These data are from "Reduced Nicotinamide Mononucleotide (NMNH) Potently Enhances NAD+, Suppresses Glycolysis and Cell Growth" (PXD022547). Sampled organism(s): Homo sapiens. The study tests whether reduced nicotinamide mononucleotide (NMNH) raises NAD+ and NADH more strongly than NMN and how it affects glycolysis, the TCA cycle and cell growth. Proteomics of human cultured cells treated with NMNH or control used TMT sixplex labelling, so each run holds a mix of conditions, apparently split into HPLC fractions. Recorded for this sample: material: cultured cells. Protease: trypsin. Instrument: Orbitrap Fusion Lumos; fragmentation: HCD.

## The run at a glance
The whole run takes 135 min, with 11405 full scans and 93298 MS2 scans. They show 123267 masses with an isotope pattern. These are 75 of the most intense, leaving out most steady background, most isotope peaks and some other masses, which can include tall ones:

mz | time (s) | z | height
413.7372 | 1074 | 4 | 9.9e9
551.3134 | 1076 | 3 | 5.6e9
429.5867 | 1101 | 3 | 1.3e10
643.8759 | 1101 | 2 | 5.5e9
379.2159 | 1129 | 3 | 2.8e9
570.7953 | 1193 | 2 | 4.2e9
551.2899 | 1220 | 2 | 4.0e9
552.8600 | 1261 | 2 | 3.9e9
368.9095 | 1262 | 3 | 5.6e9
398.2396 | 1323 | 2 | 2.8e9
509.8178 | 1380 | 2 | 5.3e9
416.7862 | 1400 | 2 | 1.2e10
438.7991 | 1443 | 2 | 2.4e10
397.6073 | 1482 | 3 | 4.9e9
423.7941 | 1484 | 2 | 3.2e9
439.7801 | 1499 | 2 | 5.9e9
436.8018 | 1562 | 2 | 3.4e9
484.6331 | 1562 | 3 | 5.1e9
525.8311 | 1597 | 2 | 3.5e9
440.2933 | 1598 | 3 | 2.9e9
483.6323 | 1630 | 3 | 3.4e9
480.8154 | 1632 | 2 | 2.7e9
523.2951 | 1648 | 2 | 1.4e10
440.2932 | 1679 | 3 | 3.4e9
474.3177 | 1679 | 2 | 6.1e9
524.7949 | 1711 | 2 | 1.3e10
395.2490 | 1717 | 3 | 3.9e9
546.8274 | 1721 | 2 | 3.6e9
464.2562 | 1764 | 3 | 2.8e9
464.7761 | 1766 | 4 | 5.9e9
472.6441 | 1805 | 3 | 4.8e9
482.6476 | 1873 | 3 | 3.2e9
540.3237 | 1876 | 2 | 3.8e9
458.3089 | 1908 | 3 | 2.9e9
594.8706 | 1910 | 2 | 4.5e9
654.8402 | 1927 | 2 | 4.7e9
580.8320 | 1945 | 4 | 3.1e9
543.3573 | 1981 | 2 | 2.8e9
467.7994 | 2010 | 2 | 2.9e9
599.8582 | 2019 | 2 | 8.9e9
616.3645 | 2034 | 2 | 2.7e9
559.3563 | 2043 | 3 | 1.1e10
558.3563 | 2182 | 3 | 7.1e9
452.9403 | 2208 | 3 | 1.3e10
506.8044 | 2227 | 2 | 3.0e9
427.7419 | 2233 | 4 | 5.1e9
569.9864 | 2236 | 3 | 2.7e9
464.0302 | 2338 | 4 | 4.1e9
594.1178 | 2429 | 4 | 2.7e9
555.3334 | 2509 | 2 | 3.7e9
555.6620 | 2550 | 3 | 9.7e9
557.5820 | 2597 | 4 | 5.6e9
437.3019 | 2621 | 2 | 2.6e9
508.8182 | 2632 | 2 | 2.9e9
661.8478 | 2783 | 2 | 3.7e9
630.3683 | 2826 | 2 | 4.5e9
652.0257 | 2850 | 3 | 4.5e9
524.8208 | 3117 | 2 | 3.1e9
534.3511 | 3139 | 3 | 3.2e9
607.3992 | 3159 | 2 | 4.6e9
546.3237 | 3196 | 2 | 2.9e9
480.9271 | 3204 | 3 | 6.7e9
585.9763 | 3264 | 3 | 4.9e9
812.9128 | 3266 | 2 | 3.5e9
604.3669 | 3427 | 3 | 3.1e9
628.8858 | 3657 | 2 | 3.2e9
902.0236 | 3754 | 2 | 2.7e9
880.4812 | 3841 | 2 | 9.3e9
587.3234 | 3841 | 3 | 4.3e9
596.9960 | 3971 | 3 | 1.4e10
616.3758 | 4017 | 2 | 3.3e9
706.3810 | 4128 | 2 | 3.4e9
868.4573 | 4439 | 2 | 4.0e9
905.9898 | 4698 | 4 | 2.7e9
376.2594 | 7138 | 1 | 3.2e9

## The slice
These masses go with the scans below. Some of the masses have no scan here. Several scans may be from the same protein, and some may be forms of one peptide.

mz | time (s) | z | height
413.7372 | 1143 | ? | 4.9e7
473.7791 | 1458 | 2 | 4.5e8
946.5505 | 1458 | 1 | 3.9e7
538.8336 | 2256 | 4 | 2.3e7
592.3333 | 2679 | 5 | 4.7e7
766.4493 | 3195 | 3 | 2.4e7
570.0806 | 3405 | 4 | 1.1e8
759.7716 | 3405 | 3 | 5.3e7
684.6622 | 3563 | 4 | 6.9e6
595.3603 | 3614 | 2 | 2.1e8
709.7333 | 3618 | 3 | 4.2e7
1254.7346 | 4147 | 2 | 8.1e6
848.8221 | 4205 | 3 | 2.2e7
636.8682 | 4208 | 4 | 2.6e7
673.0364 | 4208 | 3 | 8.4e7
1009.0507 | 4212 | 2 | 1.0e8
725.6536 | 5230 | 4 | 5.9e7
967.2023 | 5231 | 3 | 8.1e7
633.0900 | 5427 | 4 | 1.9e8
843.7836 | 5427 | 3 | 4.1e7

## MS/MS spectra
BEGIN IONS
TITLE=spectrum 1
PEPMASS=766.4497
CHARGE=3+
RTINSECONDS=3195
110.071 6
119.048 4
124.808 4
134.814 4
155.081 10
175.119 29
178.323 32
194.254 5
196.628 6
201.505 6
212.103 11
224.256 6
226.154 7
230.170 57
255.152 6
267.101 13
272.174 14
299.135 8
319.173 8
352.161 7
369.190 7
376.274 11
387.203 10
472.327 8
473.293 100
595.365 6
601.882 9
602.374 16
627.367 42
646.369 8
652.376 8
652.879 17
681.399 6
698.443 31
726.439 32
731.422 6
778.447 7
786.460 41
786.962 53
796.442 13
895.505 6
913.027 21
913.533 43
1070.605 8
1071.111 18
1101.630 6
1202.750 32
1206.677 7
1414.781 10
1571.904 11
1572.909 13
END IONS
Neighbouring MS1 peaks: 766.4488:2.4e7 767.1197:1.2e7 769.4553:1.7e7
Putative peptide: K(+229.16)DPGVPNSAPFK(+229.16)EALLR, high, 85%
Protein: Guanine nucleotide-binding protein-like 3 (GNL3, Q9BVP2)
Peak identities: b2 = 473.293; intact tag = 230.170; y12++ isotope = 786.962; b13++ = 913.533; b4 = 627.367; y12++ = 786.460; b5 = 726.439; y8 = 1202.750; a5 = 698.443; y1 = 175.119; y15++ = 913.027; y12 isotope = 1572.909; int(PN) = 212.103; y12 = 1571.904; int(PG) = 155.081; y8++ = 601.882; int(PNS) = 299.135; y4 = 472.327

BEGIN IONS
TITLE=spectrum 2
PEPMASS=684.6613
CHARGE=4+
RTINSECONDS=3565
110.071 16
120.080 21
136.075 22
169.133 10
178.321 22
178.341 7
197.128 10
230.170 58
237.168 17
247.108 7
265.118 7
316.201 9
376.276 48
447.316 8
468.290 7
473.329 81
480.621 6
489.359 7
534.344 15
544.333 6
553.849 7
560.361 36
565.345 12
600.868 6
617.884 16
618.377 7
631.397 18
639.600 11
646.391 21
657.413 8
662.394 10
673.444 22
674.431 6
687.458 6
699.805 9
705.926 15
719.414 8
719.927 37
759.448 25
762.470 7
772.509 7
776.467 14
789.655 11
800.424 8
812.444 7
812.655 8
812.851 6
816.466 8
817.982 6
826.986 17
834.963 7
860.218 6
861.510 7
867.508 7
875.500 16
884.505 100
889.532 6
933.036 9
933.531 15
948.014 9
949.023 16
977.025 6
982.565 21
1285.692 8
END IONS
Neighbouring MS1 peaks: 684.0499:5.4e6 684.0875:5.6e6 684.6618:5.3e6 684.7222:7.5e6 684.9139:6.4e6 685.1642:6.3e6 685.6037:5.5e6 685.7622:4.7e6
Putative peptide: VK(+229.16)K(+229.16)YEQGFITDPVVLSPK(+229.16), very high, 99%
Protein: Inosine-5'-monophosphate dehydrogenase 2 (IMPDH2, P12268)
Peak identities: b11++ = 884.505; y2 = 473.329; intact tag = 230.170; y1 = 376.276; b8++ = 719.927; y3 = 560.361; y4 = 673.444; Imm-Y = 136.075; b7++ = 646.391; Imm-F = 120.080; b13++ = 982.565; y2++ = 237.168; b10++ = 826.986; b11-H2O++ = 875.500; b6++ = 617.884; b12++ isotope = 933.531; b9++ = 776.467; int(PV-CO) = 169.133; int(PV) = 197.128; b12++ = 933.036; b5++ = 553.849; y5 = 772.509; b10-H2O++ = 817.982

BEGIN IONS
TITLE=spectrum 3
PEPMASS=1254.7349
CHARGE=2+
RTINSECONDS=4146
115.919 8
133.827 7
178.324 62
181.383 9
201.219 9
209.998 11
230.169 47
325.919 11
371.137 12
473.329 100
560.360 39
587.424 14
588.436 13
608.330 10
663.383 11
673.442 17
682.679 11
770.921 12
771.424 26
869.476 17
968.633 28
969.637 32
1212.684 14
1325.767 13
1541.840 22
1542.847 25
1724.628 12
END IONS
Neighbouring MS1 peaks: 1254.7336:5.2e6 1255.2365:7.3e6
Compared with scan 2, this peptide measures about 227.16 Da lighter. Recurring here: scan 2's y2, y3 and y4. Shifted by that mass, divided by the ion's charge: scan 2's b11++ to 770.921 (b9++ here).
Putative peptide: (+229.16)-K(+229.16)YEQGFITDPVVLSPK(+229.16), high, 90%
Protein: Inosine-5'-monophosphate dehydrogenase 2 (IMPDH2, P12268)
Peak identities: y2 = 473.329; intact tag = 230.169; y3 = 560.360; y7 isotope = 969.637; y7 = 968.633; y4 = 673.442; b1 = 587.424; b9++ = 770.921

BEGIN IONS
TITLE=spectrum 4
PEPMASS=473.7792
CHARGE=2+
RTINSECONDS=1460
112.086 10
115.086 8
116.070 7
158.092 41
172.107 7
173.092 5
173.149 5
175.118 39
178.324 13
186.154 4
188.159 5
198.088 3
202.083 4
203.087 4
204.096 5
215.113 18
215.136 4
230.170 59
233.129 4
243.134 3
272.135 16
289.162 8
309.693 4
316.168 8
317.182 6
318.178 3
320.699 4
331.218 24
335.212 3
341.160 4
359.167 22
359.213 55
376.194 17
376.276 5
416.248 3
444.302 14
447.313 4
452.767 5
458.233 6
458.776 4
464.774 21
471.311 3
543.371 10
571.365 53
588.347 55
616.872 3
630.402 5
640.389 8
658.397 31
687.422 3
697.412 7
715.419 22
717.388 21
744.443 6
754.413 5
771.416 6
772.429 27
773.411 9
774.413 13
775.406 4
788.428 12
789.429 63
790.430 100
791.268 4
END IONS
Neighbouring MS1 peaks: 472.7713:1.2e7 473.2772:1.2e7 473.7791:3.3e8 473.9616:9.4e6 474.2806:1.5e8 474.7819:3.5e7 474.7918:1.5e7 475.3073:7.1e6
Putative peptide: (+229.16)-ELVSGGR, high, 90%
Protein: DNA replication licensing factor MCM7 (MCM7, P33993)
Peak identities: intact tag = 230.170; y6 = 588.347; b1 = 359.213; b3 = 571.365; y1-NH3 = 158.092; y1 = 175.118; b4 = 658.397; a1 = 331.218; y4-NH3 = 359.167; b5 = 715.419; p-H2O++ = 464.774; y2-NH3 = 215.113; y4 = 376.194; y3-NH3 = 272.135; a2 = 444.302; a3 = 543.371; Imm-R-NH3 = 112.086; b4-H2O = 640.389; y3 = 289.162; b5-H2O = 697.412; y5-NH3 = 458.233; a4 = 630.402; int(SGG) = 202.083; a5 = 687.422

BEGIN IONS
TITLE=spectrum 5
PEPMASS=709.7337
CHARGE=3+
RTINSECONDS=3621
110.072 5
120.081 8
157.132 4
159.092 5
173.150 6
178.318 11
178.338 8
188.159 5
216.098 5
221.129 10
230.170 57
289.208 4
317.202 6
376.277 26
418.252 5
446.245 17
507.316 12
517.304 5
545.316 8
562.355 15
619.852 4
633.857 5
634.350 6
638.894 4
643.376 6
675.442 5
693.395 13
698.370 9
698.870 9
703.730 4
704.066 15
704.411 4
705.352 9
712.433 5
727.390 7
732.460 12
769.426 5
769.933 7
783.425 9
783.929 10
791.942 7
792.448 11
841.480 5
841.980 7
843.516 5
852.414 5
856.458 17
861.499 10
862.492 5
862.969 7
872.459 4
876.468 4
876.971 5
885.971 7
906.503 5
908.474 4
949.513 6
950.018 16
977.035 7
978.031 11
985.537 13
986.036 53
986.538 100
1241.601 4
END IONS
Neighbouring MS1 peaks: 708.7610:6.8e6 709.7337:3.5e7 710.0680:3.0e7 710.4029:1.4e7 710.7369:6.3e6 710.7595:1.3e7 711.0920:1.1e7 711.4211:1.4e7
Putative peptide: (+229.16)-SEVC(+57.02)FGK(+229.16)EGLWK(+229.16), very high, 99%
Protein: Guanine nucleotide-binding protein-like 3 (GNL3, Q9BVP2)
Peak identities: intact tag = 230.170; y1 = 376.277; b2 = 446.245; y2 = 562.355; p-NH3+++ = 704.066; y4 = 732.460; y9++ isotope = 792.448; b10++ isotope = 783.929; y5 = 861.499; b8++ isotope = 698.870; b10++ = 783.425; b8++ = 698.370; b4 = 705.352; Imm-F = 120.081; b3 = 545.316; y10++ isotope = 841.980; y9++ = 791.942; b1 = 317.202; y3 = 675.442; b11++ isotope = 876.971; y10++ = 841.480; b5 = 852.414; b7++ = 633.857; Imm-W = 159.092; a2 = 418.252; p-H2O+++ = 703.730; b11++ = 876.468; a1 = 289.208

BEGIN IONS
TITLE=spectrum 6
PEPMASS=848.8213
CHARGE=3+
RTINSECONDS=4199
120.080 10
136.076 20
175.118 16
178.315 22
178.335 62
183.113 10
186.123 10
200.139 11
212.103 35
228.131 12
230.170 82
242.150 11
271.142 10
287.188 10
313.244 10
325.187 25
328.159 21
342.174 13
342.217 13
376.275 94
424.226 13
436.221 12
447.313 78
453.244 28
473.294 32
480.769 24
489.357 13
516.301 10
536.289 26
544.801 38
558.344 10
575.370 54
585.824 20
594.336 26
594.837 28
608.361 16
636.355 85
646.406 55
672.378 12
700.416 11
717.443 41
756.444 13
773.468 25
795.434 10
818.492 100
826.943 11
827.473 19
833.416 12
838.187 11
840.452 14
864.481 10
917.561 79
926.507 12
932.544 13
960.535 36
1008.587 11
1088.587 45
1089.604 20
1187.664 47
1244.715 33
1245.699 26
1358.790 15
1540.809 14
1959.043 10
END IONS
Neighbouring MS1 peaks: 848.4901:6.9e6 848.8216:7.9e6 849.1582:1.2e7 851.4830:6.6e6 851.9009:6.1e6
Putative peptide: DK(+229.16)YPNLQVIGGNVVTAAQAK(+229.16), very high, 99%
Protein: Inosine-5'-monophosphate dehydrogenase 2 (IMPDH2, P12268)
Peak identities: y6 = 818.492; y1 = 376.275; b3 = 636.355; intact tag = 230.170; y7 = 917.561; y2 = 447.313; y4 = 646.406; y3 = 575.370; b8 = 1187.664; b7 = 1088.587; y5 = 717.443; b7++ = 544.801; b6 = 960.535; int(PN) = 212.103; y11 = 1244.715; b2 = 473.294; int(PNLQ) = 453.244; b8++ isotope = 594.837; b7-NH3++ = 536.289; b8++ = 594.336; int(PNL) = 325.187; b6++ = 480.769; int(GGNV) = 328.159; b8-NH3++ = 585.824; Imm-Y = 136.076; a3 = 608.361; int(IGGN) = 342.174; b5++ = 424.226; a6 = 932.544; y5-NH3 = 700.416; int(LQ) = 242.150; int(GNV) = 271.142; y3-NH3 = 558.344

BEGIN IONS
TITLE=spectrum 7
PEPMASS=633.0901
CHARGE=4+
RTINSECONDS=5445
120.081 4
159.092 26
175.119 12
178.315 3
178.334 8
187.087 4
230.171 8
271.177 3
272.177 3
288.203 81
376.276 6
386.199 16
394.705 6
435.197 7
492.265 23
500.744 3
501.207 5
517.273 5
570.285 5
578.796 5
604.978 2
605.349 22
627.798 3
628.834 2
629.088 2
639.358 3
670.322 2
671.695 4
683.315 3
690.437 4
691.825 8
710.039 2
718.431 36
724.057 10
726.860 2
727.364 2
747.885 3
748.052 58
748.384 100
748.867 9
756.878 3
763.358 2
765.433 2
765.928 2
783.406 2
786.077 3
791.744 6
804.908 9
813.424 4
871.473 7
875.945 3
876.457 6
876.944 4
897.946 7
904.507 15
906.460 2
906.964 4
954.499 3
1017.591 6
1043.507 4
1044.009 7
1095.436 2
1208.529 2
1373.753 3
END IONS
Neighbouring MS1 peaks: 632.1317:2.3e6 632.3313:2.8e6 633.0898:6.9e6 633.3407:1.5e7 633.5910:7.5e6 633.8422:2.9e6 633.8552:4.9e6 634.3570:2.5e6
Putative peptide: (+229.16)-FDLLWLIQDRPDRDNDLR, very high, 99%
Protein: DNA replication licensing factor MCM7 (MCM7, P33993)
Peak identities: b16+++ isotope = 748.384; y2 = 288.203; b16+++ = 748.052; b4 = 718.431; Imm-W = 159.092; b2 = 492.265; b3 = 605.349; y9+++ = 386.199; b5 = 904.507; y1 = 175.119; y13-NH3++ = 804.908; intact tag = 230.171; y11-NH3++ = 691.825; y14-NH3++ = 897.946; b12++ = 871.473; b6 = 1017.591; y6++ = 394.705; y4 = 517.273; int(DRDN) = 501.207; y9-NH3++ = 570.285; y9++ = 578.796; b14+++ = 671.695; Imm-F = 120.081; y14++ isotope = 906.964; y13++ = 813.424; a4 = 690.437; y2-NH3 = 271.177; y8++ = 500.744; b9 = 1373.753; y12++ = 756.878; y10-NH3++ = 627.798; y12-H2O++ = 747.885; y15-NH3++ = 954.499; y14++ = 906.460; p-NH3++++ = 628.834; b10++ isotope = 765.928; p-NH3++++ isotope = 629.088; b10++ = 765.433

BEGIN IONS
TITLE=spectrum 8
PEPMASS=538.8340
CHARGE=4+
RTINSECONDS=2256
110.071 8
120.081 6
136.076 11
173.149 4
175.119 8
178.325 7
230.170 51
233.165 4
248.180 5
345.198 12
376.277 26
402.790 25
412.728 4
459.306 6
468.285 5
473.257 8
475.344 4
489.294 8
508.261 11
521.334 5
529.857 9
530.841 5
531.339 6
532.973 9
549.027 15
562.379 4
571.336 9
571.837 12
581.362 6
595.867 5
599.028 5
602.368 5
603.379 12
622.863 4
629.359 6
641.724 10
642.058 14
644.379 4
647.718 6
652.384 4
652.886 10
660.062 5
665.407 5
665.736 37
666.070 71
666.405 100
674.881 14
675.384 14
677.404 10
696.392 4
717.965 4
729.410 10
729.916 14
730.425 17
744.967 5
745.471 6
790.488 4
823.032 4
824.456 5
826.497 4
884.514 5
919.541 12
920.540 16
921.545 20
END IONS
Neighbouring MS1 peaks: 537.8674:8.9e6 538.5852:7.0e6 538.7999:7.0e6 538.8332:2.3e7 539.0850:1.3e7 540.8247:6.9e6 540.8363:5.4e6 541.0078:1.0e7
Putative peptide: (+229.16)-DYPLASK(+229.16)DAK(+229.16)K(+229.16), high, 95%
Protein: Inosine-5'-monophosphate dehydrogenase 2 (IMPDH2, P12268)
Peak identities: intact tag = 230.170; y1 = 376.277; y3++ = 402.790; y9+++ = 549.027; b8++ isotope = 675.384; b8++ = 674.881; b1 = 345.198; y10+++ = 603.379; b2 = 508.261; Imm-Y = 136.076; y7++ = 717.965; y9++ = 823.032

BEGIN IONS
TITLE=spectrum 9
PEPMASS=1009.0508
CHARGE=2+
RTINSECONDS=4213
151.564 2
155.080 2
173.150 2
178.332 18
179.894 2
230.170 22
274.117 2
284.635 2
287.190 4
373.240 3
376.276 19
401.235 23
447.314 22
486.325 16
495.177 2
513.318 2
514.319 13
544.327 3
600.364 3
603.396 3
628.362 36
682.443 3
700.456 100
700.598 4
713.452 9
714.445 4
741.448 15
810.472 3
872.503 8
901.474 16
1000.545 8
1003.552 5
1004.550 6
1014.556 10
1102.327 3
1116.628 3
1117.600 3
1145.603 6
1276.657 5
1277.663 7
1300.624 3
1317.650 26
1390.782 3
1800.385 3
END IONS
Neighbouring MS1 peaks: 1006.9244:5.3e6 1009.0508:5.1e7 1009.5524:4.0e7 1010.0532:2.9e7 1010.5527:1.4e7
Putative peptide: (+229.16)-GNINIC(+57.02)LMGDPGVAK(+229.16), very high, 99%
Protein: DNA replication licensing factor MCM7 (MCM7, P33993)
Peak identities: y5 = 700.456; b4 = 628.362; b10 = 1317.650; b2 = 401.235; y2 = 447.314; intact tag = 230.170; y1 = 376.276; b6 = 901.474; a3 = 486.325; b5 = 741.448; b3 = 514.319; b7 = 1014.556; a5 = 713.452; y7 = 872.503; p-NH3++ = 1000.545; y10 isotope = 1277.663; b8 = 1145.603; y8 isotope = 1004.550; y8 = 1003.552; y10 = 1276.657; b1 = 287.190; a2 = 373.240; a8 = 1117.600; y9 = 1116.628; b10-NH3 = 1300.624; a4 = 600.364; int(PG) = 155.080

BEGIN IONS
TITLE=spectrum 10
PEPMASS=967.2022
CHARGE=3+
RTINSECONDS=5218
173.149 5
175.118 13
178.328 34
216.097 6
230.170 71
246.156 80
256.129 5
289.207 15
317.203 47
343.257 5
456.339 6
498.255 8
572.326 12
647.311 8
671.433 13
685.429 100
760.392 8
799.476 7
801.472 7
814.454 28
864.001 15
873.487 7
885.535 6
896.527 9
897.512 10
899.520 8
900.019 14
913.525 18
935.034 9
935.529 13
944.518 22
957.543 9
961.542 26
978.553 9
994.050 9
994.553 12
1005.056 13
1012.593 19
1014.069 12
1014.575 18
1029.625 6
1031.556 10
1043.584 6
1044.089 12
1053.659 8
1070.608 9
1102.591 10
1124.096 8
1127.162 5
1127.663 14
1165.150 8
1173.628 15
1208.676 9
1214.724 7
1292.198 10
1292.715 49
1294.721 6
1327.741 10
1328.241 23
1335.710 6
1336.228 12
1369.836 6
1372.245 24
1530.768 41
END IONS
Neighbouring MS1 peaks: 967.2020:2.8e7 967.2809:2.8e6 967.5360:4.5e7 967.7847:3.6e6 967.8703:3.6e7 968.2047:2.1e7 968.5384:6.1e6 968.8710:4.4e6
Putative peptide: (+229.16)-SPASIEVVK(+229.16)PMEAASAILSQADAR, very high, 99%
Protein: Guanine nucleotide-binding protein-like 3 (GNL3, Q9BVP2)
Peak identities: b9++ = 685.429; y2 = 246.156; intact tag = 230.170; b1 = 317.203; y15 = 1530.768; b6 = 814.454; p-NH3+++ = 961.542; b22++ isotope = 1328.241; y9 = 944.518; b8 = 1012.593; b16++ isotope = 1014.575; b7 = 913.525; a1 = 289.207; y12 = 1173.628; b12++ = 864.001; b13++ isotope = 900.019; b18++ isotope = 1127.663; b14++ isotope = 935.529; b16-H2O++ = 1005.056; y1 = 175.118; b4 = 572.326; y17++ isotope = 994.553; b16++ = 1014.069; y18++ isotope = 1044.089; y23++ = 1292.198; y11 = 1102.591; y10 = 1031.556; b22++ = 1327.741; b15++ = 978.553; b14++ = 935.034; b17++ = 1070.608; y17++ = 994.050; y7 = 760.392; b13++ = 899.520; int(PASIE) = 498.255; y6 = 647.311; y8 = 873.487; b11++ = 799.476; y18++ = 1043.584; b9 = 1369.836; int(SQ) = 216.097; b18++ = 1127.162; int(PAS) = 256.129

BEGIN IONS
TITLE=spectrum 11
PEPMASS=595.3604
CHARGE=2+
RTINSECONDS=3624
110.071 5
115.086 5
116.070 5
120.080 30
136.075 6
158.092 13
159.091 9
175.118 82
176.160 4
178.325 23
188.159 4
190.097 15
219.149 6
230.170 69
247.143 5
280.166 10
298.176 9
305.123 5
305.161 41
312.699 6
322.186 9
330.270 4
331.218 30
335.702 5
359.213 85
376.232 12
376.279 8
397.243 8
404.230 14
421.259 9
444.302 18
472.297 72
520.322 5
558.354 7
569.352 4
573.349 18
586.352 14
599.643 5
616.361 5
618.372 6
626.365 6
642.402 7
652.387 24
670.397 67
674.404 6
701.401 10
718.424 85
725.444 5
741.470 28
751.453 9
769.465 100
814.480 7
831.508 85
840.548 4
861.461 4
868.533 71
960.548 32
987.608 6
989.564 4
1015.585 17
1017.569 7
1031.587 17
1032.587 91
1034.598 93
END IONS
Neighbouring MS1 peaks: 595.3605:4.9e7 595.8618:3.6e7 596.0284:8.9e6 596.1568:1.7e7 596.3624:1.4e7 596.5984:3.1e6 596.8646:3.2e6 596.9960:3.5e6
Putative peptide: (+229.16)-ELPTVVFR, very high, 99%
Protein: Guanine nucleotide-binding protein-like 3 (GNL3, Q9BVP2)
Peak identities: b5 = 769.465; y6 = 718.424; y7 = 831.508; b1 = 359.213; y1 = 175.118; b2 = 472.297; b6 = 868.533; intact tag = 230.170; b4 = 670.397; y2-NH3 = 305.161; Imm-F = 120.080; a1 = 331.218; a5 = 741.470; b4-H2O = 652.387; a2 = 444.302; p-H2O++ = 586.352; y3-NH3 = 404.230; y1-NH3 = 158.092; y6-NH3 = 701.401; int(PTV-H2O) = 280.166; b5-H2O = 751.453; y2 = 322.186; y3 = 421.259; int(PTV) = 298.176; int(PTVV) = 397.243; a4 = 642.402; y7-NH3 = 814.480; int(VF-CO) = 219.149; int(VF) = 247.143; y4 = 520.322; b3 = 569.352

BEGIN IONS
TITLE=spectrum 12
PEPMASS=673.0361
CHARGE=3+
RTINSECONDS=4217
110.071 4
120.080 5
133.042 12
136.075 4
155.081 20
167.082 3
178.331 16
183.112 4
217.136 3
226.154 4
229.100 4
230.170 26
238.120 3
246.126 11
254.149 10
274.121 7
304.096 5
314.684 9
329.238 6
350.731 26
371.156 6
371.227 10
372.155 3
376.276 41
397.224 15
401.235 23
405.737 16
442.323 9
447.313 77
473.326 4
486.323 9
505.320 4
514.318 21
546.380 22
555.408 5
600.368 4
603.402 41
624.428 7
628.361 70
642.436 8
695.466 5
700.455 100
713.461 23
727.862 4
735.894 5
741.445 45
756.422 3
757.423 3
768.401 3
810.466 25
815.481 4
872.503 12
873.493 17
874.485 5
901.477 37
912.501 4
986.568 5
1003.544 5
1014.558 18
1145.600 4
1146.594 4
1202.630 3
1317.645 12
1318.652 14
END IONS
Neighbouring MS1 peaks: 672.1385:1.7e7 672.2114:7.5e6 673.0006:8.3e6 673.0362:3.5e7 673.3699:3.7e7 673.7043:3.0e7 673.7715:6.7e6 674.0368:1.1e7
The same neutral mass as scan 9, in a different charge state and at about the same time. The peaks in common include scan 9's b7, b8, b10, y1, y2, y5, y7 and y8.
Putative peptide: (+229.16)-GNINIC(+57.02)LMGDPGVAK(+229.16), very high, 99%
Protein: DNA replication licensing factor MCM7 (MCM7, P33993)
Peak identities: y5 = 700.455; y2 = 447.313; b4 = 628.361; b5 = 741.445; y1 = 376.276; y4 = 603.402; b6 = 901.477; y5++ = 350.731; intact tag = 230.170; b2 = 401.235; y3 = 546.380; b3 = 514.318; int(PG) = 155.081; b7 = 1014.558; b10 isotope = 1318.652; b10 = 1317.645; y7 = 872.503; Imm-C(cam) = 133.042; int(IC(+57.02)-CO) = 246.126; int(PGV) = 254.149; a3 = 486.323; int(IC(+57.02)) = 274.121; y8 = 1003.544; int(MGD) = 304.096; a7 = 986.568; b8 isotope = 1146.594; y6 = 815.481; a4 = 600.368; b8 = 1145.600; b9 = 1202.630

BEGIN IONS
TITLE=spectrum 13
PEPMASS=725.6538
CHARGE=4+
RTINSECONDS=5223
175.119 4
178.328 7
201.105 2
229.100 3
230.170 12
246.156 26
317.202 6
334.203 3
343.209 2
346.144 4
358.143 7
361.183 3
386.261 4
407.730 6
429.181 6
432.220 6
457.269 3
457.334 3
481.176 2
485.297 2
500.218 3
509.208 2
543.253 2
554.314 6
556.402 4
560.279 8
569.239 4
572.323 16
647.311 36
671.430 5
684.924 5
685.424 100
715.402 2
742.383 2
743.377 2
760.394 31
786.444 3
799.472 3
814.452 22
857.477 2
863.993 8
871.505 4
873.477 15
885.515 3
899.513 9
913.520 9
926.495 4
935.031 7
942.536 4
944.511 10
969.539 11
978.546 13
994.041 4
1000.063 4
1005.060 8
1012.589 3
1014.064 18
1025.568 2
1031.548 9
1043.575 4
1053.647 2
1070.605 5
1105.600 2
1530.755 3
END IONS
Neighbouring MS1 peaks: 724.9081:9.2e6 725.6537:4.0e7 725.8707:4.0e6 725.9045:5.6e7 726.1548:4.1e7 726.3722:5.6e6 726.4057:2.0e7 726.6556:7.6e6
Same neutral mass as scan 10, at another charge and at about the same time. The peaks in common include that scan's y6, y7, y8, y9, y10, y15, y17++ and y18++.
Putative peptide: (+229.16)-SPASIEVVK(+229.16)PMEAASAILSQADAR, very high, 99%
Protein: Guanine nucleotide-binding protein-like 3 (GNL3, Q9BVP2)
Peak identities: b9++ = 685.424; y6 = 647.311; y7 = 760.394; y2 = 246.156; b6 = 814.452; b16++ = 1014.064; b4 = 572.323; y8 = 873.477; b15++ = 978.546; intact tag = 230.170; b15-H2O++ = 969.539; y9 = 944.511; b13++ = 899.513; y10 = 1031.548; b7 = 913.520; b16-H2O++ = 1005.060; b12++ = 863.993; y5 = 560.279; b14++ = 935.031; int(PME) = 358.143; b4-H2O = 554.314; int(PMEA) = 429.181; b1 = 317.202; y4 = 432.220; b17++ = 1070.605; y1 = 175.119; int(VVK(+229.16)) = 556.402; a2 = 386.261; y18++ = 1043.575; y17++ = 994.041; b11++ = 799.472; int(VK(+229.16)) = 457.334; int(PM) = 229.100; int(PMEAA) = 500.218; y3 = 361.183; b8 = 1012.589; y15 = 1530.755; int(PM-CO) = 201.105; y7-H2O = 742.383; b3 = 485.297; int(K(+229.16)PME) = 715.402; y5-NH3 = 543.253

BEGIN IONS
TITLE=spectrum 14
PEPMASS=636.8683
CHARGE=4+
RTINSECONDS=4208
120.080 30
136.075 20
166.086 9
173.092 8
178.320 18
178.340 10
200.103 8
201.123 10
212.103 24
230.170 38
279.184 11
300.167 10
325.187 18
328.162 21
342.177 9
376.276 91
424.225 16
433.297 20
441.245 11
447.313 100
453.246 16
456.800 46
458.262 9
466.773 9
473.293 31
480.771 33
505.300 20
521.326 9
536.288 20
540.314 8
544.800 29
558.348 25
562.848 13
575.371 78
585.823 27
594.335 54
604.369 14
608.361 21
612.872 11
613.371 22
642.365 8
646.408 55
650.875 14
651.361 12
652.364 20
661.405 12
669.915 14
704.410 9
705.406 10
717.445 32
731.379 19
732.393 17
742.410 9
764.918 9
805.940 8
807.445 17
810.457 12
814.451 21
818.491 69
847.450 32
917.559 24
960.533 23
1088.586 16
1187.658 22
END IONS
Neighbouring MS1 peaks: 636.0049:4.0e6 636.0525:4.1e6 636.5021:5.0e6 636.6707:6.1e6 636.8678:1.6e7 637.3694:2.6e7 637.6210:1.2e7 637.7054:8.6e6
The same neutral mass as scan 6, at another charge and at about the same time. The peaks in common include scan 6's b8++, y1, y2, y3, y4, y5, y6 and y7.
Putative peptide: DK(+229.16)YPNLQVIGGNVVTAAQAK(+229.16), very high, 98%
Protein: Inosine-5'-monophosphate dehydrogenase 2 (IMPDH2, P12268)
Peak identities: y2 = 447.313; y1 = 376.276; y3 = 575.371; y6 = 818.491; y4 = 646.408; b8++ = 594.335; intact tag = 230.170; b6++ = 480.771; b5 = 847.450; y5 = 717.445; b2 = 473.293; b7++ = 544.800; b8-NH3++ = 585.823; y3-NH3 = 558.348; y7 = 917.559; int(PN) = 212.103; b6 = 960.533; b8 = 1187.658; a3 = 608.361; b13++ = 814.451; int(GGNV) = 328.162; b7-NH3++ = 536.288; Imm-Y = 136.075; int(PNL) = 325.187; b7 = 1088.586; int(PNLQ) = 453.246; b5++ = 424.225; b9++ = 650.875; int(VT) = 201.123; int(K(+229.16)Y) = 521.326; int(IGGN) = 342.177; b12++ = 764.918; b9-NH3++ = 642.365; int(TA) = 173.092; int(AQ) = 200.103; b13-NH3++ = 805.940

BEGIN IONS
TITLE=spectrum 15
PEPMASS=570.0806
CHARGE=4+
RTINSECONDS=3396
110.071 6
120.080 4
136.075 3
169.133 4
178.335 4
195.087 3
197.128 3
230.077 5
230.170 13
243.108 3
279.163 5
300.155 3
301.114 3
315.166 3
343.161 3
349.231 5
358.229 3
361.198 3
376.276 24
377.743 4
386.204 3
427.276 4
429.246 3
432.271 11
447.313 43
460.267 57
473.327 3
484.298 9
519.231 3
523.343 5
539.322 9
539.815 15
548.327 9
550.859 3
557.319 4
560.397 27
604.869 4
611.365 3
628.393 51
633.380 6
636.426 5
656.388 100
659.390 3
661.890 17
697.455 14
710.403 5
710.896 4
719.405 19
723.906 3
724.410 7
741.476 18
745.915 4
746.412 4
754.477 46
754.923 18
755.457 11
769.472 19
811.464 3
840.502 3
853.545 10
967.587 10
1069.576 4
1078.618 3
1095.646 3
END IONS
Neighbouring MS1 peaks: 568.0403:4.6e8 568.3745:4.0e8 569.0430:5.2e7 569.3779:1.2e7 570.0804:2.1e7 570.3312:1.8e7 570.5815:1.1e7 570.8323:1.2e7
Putative peptide: RFGVPVIADGGIQNVGHIAK(+229.16), very high, 99%
Protein: Inosine-5'-monophosphate dehydrogenase 2 (IMPDH2, P12268)
Peak identities: b6 = 656.388; b4 = 460.267; a6 = 628.393; y5 = 754.477; y2 = 447.313; y3 = 560.397; y1 = 376.276; b7 = 769.472; y12++ = 719.405; y13++ = 754.923; a7 = 741.476; y11++ = 661.890; y8-NH3++ = 539.815; y4 = 697.455; intact tag = 230.170; a4 = 432.271; y7 = 967.587; y6 = 853.545; y8++ = 548.327; y7++ = 484.298; y10++ = 633.380; Imm-H = 110.071; b5++ = 279.163; y12-H2O++ = 710.403; int(DGG) = 230.077; y4++ = 349.231; y9++ = 604.869; b11 = 1069.576; y13-NH3++ = 746.412; Imm-F = 120.080; y6++ = 427.276; int(VP-CO) = 169.133; y13-H2O++ = 745.915; b5 = 557.319; y5++ = 377.743; y12-NH3++ = 710.896; b3 = 361.198; int(DGGI) = 343.161; int(QN) = 243.108; y8 = 1095.646; y14++ = 811.464; int(ADGG) = 301.114; b8 = 840.502; int(GH) = 195.087; y8-NH3 = 1078.618; int(VP) = 197.128; int(IAD) = 300.155

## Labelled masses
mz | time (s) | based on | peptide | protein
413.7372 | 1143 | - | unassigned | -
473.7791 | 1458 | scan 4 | (+229.16)-ELVSGGR | MCM7
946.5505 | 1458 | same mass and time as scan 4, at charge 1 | (+229.16)-ELVSGGR | MCM7
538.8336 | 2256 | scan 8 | (+229.16)-DYPLASK(+229.16)DAK(+229.16)K(+229.16) | IMPDH2
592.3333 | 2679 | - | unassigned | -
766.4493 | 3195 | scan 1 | K(+229.16)DPGVPNSAPFK(+229.16)EALLR | GNL3
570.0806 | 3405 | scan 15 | RFGVPVIADGGIQNVGHIAK(+229.16) | IMPDH2
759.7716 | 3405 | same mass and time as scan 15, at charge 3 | RFGVPVIADGGIQNVGHIAK(+229.16) | IMPDH2
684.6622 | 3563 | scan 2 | VK(+229.16)K(+229.16)YEQGFITDPVVLSPK(+229.16) | IMPDH2
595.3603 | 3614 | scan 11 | (+229.16)-ELPTVVFR | GNL3
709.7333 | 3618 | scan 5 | (+229.16)-SEVC(+57.02)FGK(+229.16)EGLWK(+229.16) | GNL3
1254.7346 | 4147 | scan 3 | (+229.16)-K(+229.16)YEQGFITDPVVLSPK(+229.16) | IMPDH2
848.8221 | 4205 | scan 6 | DK(+229.16)YPNLQVIGGNVVTAAQAK(+229.16) | IMPDH2
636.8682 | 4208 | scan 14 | DK(+229.16)YPNLQVIGGNVVTAAQAK(+229.16) | IMPDH2
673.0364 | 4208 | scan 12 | (+229.16)-GNINIC(+57.02)LMGDPGVAK(+229.16) | MCM7
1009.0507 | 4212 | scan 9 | (+229.16)-GNINIC(+57.02)LMGDPGVAK(+229.16) | MCM7
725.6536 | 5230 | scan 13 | (+229.16)-SPASIEVVK(+229.16)PMEAASAILSQADAR | GNL3
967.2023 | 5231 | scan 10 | (+229.16)-SPASIEVVK(+229.16)PMEAASAILSQADAR | GNL3
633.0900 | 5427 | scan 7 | (+229.16)-FDLLWLIQDRPDRDNDLR | MCM7
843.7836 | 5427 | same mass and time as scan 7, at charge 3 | (+229.16)-FDLLWLIQDRPDRDNDLR | MCM7

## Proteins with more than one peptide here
- Scans 1, 5, 10, 11 and 13: 4 peptides of Guanine nucleotide-binding protein-like 3 (GNL3, Q9BVP2). These scans cover residues 46-62, 198-205, 231-242 and 324-347 of its 549 residues.
- Scans 2, 3, 6, 8, 14 and 15: 5 peptides of Inosine-5'-monophosphate dehydrogenase 2 (IMPDH2, P12268). These scans cover residues 107-124, 232-242, 292-311 and 356-375 of its 514 residues.
- Scans 4, 7, 9 and 12: 3 peptides of DNA replication licensing factor MCM7 (MCM7, P33993). These scans cover residues 373-387, 515-532 and 667-673 of its 719 residues.